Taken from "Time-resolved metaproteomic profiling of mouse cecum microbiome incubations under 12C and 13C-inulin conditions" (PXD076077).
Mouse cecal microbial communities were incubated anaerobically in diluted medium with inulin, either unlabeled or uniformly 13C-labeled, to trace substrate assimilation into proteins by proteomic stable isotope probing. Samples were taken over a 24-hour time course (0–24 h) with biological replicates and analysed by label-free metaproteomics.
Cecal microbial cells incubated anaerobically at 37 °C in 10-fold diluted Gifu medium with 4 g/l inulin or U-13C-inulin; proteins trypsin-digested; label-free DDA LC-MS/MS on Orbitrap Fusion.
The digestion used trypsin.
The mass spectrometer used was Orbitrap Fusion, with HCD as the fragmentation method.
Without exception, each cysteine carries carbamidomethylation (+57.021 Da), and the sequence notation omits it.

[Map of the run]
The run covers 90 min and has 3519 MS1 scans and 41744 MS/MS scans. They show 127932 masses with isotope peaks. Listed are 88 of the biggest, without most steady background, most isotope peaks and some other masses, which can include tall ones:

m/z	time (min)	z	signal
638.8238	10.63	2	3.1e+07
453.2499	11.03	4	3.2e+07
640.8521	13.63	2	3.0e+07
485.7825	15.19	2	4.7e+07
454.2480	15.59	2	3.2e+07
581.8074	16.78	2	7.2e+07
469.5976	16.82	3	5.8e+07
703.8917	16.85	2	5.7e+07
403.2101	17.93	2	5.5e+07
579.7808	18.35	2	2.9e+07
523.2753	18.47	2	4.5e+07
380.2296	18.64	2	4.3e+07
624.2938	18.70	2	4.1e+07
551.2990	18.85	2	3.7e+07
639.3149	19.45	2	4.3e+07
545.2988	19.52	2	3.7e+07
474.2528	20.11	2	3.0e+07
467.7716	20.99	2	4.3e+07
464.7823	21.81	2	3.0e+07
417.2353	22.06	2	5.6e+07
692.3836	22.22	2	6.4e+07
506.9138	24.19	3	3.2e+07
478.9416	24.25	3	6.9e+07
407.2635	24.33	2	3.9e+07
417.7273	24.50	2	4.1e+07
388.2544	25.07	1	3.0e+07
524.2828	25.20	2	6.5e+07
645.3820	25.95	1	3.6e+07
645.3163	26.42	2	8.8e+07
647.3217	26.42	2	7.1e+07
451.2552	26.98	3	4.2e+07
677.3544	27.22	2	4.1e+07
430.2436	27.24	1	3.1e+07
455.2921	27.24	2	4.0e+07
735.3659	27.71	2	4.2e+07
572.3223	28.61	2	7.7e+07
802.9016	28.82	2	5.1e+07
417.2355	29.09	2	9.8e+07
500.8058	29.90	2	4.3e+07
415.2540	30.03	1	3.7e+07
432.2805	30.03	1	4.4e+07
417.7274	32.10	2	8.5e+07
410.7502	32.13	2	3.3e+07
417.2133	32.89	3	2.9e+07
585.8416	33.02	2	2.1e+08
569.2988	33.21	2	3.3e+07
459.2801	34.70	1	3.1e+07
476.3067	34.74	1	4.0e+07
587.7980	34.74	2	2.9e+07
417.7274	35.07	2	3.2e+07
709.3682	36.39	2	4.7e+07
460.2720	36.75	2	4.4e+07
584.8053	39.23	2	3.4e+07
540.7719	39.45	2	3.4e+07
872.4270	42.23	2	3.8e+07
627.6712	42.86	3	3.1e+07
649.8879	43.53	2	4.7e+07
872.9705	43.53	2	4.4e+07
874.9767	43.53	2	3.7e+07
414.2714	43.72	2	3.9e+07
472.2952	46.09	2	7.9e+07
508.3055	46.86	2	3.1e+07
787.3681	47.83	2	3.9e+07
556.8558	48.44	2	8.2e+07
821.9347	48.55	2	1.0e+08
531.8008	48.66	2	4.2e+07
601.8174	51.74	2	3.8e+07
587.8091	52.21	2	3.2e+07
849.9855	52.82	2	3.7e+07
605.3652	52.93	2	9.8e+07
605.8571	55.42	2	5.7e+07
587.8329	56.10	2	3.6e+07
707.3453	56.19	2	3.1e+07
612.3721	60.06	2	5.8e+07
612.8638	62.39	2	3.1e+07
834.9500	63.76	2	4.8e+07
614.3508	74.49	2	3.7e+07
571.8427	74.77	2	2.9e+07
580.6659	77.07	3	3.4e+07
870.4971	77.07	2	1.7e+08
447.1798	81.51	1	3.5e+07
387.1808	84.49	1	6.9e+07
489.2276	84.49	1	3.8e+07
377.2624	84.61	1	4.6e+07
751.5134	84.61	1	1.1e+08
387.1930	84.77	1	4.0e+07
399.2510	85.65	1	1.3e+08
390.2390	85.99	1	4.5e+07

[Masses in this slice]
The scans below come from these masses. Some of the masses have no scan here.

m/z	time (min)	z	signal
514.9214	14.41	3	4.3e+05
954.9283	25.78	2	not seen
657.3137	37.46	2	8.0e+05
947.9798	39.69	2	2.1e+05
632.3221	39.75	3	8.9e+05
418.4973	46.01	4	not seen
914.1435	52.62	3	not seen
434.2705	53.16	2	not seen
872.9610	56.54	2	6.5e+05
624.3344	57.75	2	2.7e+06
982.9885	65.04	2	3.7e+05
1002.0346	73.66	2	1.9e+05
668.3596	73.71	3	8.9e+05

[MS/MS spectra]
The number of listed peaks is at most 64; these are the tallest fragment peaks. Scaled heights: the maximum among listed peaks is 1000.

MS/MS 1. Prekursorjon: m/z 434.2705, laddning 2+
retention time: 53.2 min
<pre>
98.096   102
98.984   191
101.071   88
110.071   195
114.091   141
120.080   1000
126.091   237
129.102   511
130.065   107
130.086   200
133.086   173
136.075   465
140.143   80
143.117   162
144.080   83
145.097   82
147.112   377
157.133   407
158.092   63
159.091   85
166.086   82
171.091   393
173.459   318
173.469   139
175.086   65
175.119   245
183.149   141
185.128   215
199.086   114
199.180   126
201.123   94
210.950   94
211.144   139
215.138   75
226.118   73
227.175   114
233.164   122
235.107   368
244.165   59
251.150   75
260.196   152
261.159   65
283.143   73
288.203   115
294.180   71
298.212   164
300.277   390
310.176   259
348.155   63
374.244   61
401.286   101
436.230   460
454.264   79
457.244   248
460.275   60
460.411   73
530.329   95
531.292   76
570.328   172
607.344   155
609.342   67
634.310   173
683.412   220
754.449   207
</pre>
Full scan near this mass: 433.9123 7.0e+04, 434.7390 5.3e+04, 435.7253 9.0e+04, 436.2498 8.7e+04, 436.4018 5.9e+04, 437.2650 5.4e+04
Peak identities:
120.080,Imm-F
129.102,y1-H2O+
136.075,Imm-Y
157.133,a2+
147.112,y1+
310.176,y2+
457.244,y3+
683.412,y5+
185.128,b2+
754.449,y6+
130.086,y1-NH3+
570.328,y4+
298.212,b3+
374.244,internal LLF
First choice: IALLFYK, outside chance, 30% / LALIFYK, outside chance, 30% / LAILFYK, outside chance, 30%

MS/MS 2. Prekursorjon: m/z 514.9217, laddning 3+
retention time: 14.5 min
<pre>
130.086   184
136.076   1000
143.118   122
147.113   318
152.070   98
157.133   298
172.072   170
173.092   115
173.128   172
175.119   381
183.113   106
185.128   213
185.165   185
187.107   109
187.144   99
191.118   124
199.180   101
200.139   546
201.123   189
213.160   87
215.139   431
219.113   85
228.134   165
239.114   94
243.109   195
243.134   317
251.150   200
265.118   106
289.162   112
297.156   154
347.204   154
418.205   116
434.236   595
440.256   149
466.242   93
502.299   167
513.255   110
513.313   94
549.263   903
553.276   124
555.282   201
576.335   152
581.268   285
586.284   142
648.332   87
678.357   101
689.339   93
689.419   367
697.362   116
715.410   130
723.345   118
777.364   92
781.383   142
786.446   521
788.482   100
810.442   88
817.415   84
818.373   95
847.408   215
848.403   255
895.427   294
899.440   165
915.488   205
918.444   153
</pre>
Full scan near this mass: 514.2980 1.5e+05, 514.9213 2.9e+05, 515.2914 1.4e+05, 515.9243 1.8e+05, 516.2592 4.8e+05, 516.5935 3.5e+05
Peak identities:
549.263,y5+
434.236,y4+
200.139,a2+
175.119,y1+
895.427,b8+
228.134,b2+
347.204,y3+
781.383,b7+
648.332,y6+
First choice: NIIHTSDNVDSATR, secure, 99%
Apparently also in the isolation window: IEANVGQAVK [z=2] - y1+ 147.113, b2+ 243.134, y5+ 502.299, y7+ 715.410, y8+ 786.446, y9+ 915.488

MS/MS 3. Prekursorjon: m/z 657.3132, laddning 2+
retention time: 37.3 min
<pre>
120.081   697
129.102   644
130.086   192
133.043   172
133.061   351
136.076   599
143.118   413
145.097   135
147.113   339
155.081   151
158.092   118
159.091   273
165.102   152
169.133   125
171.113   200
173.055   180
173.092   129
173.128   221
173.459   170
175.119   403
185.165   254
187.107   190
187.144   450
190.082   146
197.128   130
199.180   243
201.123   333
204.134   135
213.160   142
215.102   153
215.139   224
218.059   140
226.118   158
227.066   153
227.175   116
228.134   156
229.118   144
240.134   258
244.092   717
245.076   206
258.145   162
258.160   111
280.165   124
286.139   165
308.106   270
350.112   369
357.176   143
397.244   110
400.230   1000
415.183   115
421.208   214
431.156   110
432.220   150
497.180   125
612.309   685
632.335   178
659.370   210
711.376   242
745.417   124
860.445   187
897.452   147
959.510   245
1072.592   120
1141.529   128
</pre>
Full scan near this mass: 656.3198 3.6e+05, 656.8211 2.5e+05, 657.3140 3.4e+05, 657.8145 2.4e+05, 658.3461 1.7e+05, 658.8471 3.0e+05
Peak identities:
120.081,Imm-F
136.076,Imm-Y
350.112,y3+
133.061,y1+
240.134,b2-H2O+
421.208,b3+
173.055,y2-NH3+
133.043,Imm-C(cam)
258.145,b2+
190.082,y2+
497.180,y4+
First choice: EKYPTVVFCGN, favoured, 80% / anything else, outside chance, 20%

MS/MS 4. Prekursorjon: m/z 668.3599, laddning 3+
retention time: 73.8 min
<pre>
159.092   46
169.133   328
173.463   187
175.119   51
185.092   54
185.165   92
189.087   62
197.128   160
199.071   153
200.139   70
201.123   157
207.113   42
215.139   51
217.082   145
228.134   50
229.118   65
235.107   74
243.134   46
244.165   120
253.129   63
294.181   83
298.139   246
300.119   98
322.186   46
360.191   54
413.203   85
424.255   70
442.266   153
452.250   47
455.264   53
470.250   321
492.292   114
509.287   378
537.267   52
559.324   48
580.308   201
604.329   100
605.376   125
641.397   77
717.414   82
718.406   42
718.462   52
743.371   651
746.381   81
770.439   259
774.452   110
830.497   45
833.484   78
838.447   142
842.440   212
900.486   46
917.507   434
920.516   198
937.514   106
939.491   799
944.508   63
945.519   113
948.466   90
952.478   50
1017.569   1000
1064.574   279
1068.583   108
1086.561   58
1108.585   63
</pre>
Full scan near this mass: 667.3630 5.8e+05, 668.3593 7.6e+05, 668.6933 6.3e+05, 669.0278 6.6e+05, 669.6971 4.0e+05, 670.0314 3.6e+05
Peak identities:
939.491,y9+
743.371,y7+
917.507,b8+
470.250,y9++
1064.574,b9+
770.439,b7+
842.440,y8+
580.308,y6+
442.266,internal TLNL
294.181,y2+
641.397,b6+
200.139,b2+
1086.561,y10+
360.191,internal PVY
537.267,internal LEFF
452.250,y4+
900.486,b8-NH3+
First choice: KATLNLEFFPVYAGSAFK, secure, 99%

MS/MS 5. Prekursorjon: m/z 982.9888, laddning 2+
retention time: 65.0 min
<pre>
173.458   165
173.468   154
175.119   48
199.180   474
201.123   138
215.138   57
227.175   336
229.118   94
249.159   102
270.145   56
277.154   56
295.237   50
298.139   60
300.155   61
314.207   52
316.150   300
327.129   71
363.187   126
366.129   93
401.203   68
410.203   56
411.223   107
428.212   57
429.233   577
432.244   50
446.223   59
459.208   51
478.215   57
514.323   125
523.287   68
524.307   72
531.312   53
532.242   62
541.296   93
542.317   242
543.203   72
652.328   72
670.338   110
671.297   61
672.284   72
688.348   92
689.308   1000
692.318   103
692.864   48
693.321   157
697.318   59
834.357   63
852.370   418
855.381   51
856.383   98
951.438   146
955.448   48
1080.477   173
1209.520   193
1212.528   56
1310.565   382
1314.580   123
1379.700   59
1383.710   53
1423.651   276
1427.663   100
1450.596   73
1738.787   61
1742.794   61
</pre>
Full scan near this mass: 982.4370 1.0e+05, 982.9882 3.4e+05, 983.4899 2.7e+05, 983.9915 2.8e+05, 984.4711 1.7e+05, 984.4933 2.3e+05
Peak identities:
689.308,y6+
429.233,b4+
199.180,a2+
852.370,y7+
1310.565,y11+
227.175,b2+
316.150,internal ISD
1423.651,y12+
542.317,b5+
1209.520,y10+
1080.477,y9+
951.438,y8+
201.123,internal IS
363.187,y3+
514.323,a5+
411.223,b4-H2O+
229.118,internal DI
543.203,internal PNDSE
672.284,y6-NH3+
524.307,b5-H2O+
327.129,internal PND
834.357,y7-H2O+
1738.787,y15+
671.297,y6-H2O+
298.139,internal ISD-H2O
215.138,internal LT
478.215,y4+
314.207,b3+
459.208,internal TEEV
First choice: LISDILTEEVYPNDSEK, secure, 99%

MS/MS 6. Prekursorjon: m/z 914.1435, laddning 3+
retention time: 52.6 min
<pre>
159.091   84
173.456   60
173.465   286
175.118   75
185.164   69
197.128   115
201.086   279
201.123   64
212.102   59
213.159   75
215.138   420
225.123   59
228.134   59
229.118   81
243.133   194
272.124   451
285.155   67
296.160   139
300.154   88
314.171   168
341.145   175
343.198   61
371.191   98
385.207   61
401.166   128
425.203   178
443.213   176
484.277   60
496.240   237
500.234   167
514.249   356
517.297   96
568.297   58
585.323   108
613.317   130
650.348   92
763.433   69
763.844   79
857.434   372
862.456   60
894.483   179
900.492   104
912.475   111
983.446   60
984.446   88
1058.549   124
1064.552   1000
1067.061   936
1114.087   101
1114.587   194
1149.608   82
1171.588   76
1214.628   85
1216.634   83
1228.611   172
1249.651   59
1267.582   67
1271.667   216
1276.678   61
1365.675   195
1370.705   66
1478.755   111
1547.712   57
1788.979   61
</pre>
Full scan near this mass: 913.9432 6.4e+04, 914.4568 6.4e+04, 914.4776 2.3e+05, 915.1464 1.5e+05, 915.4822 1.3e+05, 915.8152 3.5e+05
Peak identities:
1064.552,y20++
272.124,internal AEA
215.138,a2+
857.434,y7+
514.249,b5+
201.086,internal AE
496.240,b5-H2O+
1365.675,y13+
1114.587,y21++ 13C
243.133,b2+
894.483,y17++
425.203,b4-H2O+
443.213,b4+
341.145,internal PNE
1228.611,y12+
314.171,b3+
296.160,b3-H2O+
613.317,b6+
197.128,internal VP
1478.755,y14+
585.323,a6+
1114.087,y21++
371.191,internal QIE
517.297,y4+
650.348,internal PNEPLV
300.154,internal EAV
1149.608,y22++
1171.588,y11+
213.159,internal LV
185.164,internal LV-CO
1370.705,prec++
385.207,internal IAEA
212.102,internal PN
225.123,b2-H2O+
1249.651,y24++
First choice: EIAEAVPNEPLVLHGGSGIPQDQIEK, secure, 99%

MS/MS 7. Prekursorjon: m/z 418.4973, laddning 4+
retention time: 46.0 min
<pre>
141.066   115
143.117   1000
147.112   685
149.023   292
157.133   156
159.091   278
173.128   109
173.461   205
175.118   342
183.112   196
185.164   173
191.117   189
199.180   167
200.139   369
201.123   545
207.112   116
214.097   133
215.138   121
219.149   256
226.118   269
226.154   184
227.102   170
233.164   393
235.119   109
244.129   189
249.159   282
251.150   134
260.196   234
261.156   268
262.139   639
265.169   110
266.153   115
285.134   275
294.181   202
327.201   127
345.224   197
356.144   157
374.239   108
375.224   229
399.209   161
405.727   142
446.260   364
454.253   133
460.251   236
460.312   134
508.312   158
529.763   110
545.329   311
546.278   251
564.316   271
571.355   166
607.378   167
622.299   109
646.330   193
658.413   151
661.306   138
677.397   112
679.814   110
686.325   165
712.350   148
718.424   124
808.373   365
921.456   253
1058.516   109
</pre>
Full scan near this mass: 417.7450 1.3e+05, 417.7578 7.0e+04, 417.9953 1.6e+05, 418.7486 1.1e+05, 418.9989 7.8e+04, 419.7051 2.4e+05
Peak identities:
143.117,a2+
147.112,y1+
262.139,y2+
446.260,y4+
545.329,y5+
375.224,y3+
244.129,y2-H2O+
356.144,internal PEE
658.413,y6+
712.350,internal PEELDK
First choice: GIKPEELDKLVAIDK picked at isotope +3, probable, 90%

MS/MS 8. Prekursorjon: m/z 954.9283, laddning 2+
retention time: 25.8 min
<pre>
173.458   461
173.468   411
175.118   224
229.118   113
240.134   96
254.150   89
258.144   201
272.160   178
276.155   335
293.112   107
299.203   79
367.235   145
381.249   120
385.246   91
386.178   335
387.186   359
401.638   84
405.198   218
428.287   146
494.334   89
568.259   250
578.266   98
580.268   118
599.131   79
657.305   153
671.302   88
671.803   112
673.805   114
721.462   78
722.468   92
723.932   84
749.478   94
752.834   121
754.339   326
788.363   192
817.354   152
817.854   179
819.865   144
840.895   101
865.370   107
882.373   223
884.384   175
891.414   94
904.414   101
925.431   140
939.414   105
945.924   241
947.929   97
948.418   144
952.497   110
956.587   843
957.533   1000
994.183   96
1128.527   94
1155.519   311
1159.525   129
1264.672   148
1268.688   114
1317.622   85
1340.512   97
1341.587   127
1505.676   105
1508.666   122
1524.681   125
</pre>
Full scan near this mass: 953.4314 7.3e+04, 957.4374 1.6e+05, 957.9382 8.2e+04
Peak identities:
387.186,y3-H2O+
276.155,y2+
386.178,b3+
754.339,y5+
1155.519,b10+
568.259,y4+
945.924,prec-H2O++
405.198,y3+
258.144,y2-H2O+
788.363,b7+
817.854,b13++ 13C
817.354,b13++
925.431,b8+
1341.587,b11+
752.834,b12++
671.803,b11++ 13C
865.370,y6-H2O+
1505.676,y12-H2O+
578.266,b10++
671.302,b11++
First choice: NDRPGTFHTEWYEEK, secure, 99%

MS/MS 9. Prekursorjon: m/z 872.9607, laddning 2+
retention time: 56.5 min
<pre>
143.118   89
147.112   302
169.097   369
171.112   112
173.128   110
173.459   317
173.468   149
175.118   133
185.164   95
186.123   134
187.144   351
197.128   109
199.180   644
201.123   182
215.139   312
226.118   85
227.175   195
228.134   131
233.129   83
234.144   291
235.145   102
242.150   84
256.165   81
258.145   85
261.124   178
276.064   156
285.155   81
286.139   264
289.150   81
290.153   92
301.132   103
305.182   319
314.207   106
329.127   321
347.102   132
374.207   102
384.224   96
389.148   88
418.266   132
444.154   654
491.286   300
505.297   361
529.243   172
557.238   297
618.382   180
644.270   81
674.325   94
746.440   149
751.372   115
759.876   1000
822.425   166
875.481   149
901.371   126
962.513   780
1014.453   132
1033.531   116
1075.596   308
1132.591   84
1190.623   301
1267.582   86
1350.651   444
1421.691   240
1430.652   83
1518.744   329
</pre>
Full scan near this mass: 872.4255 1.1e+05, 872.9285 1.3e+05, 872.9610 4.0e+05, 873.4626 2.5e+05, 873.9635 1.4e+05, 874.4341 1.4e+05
Peak identities:
759.876,y14++
962.513,y9+
444.154,internal PACD
199.180,a2+
1350.651,y12+
169.097,internal PA
505.297,y5+
1518.744,y14+
329.127,internal PAC
305.182,y3+
1075.596,y10+
147.112,y1+
1190.623,y11+
557.238,internal PACDI
234.144,y2+
1421.691,y13+
227.175,b2+
201.123,internal IS
618.382,y6+
276.064,internal CD
875.481,y8+
746.440,y7+
347.102,internal ACD
418.266,y4+
173.128,internal IS-CO
314.207,internal ISL
389.148,internal CDI
242.150,internal QI
644.270,internal PACDIS
First choice: LIPACDISEQISLASK, favoured, 75% / LIPACDLSEQISLASK, outside chance, 20%

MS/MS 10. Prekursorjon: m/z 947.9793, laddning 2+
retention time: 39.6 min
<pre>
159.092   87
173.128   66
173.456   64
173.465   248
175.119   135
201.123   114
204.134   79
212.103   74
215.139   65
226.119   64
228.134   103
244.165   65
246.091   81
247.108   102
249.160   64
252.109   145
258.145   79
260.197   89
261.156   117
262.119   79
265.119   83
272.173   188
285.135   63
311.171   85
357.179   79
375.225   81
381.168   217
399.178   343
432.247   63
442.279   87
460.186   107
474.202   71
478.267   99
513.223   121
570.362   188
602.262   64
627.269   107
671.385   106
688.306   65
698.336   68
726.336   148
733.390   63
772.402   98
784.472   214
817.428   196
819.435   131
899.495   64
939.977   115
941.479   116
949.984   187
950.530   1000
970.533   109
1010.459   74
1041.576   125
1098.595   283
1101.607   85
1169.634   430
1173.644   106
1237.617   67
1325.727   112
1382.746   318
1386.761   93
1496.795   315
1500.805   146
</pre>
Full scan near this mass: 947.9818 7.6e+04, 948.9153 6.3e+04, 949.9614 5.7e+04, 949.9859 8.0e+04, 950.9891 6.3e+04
Peak identities:
1169.634,y12+
399.178,b3+
1382.746,y15+
1496.795,y16+
1098.595,y11+
381.168,b3-H2O+
784.472,y7+
817.428,y17++
272.173,y2+
726.336,b7+
252.109,internal HN
175.119,y1+
1041.576,y10+
513.223,b4+
1325.727,y14+
970.533,y9+
627.269,b6+
671.385,y6+
228.134,internal GVA
442.279,y4+
262.119,b2+
698.336,a7+
215.139,internal IT
899.495,y8+
285.135,internal FH
First choice: NFHNGGVAGAADITQGLPR, secure, 99%

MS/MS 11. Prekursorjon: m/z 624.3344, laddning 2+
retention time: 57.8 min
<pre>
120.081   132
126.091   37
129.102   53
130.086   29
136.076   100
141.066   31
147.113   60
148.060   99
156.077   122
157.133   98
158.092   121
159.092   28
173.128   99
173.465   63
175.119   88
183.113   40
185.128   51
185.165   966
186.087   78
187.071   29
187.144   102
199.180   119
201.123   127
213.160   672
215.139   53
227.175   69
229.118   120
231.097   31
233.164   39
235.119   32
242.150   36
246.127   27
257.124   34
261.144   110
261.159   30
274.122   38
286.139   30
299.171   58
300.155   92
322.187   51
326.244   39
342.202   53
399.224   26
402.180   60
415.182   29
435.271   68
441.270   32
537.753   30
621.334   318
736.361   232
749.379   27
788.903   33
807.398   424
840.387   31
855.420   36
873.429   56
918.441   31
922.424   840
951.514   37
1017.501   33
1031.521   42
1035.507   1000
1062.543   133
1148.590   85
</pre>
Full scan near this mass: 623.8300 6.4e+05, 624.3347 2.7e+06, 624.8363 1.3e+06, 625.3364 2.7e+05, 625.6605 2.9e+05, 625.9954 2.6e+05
Peak identities:
1035.507,y9+
185.165,a2+
922.424,y8+
213.160,b2+
807.398,y7+
621.334,y5+
736.361,y6+
120.081,Imm-F
201.123,internal LD-CO
158.092,y1-NH3+
229.118,internal LD
199.180,internal LL-CO
300.155,internal LDA
175.119,y1+
1148.590,y10+
227.175,internal LL
435.271,y3+
342.202,internal LLD
322.187,y2+
233.164,internal LF-CO
326.244,b3+
1017.501,y9-H2O+
441.270,b4+
261.159,internal LF
187.071,internal DA
415.182,internal LDAD
First choice: VLLDADGELFR, secure, 99%

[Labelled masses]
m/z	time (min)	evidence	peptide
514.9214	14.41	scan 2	NIIHTSDNVDSATR
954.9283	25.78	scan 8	NDRPGTFHTEWYEEK
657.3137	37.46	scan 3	EKYPTVVFCGN (uncertain)
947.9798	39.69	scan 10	NFHNGGVAGAADITQGLPR
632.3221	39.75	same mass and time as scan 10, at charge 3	NFHNGGVAGAADITQGLPR
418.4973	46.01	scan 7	GIKPEELDKLVAIDK picked at isotope +3
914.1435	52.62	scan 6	EIAEAVPNEPLVLHGGSGIPQDQIEK
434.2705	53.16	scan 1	IALLFYK (I or L uncertain)
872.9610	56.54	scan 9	LIPACDISEQISLASK (I or L uncertain)
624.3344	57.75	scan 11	VLLDADGELFR
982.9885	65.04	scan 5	LISDILTEEVYPNDSEK
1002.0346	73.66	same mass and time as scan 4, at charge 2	KATLNLEFFPVYAGSAFK
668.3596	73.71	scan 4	KATLNLEFFPVYAGSAFK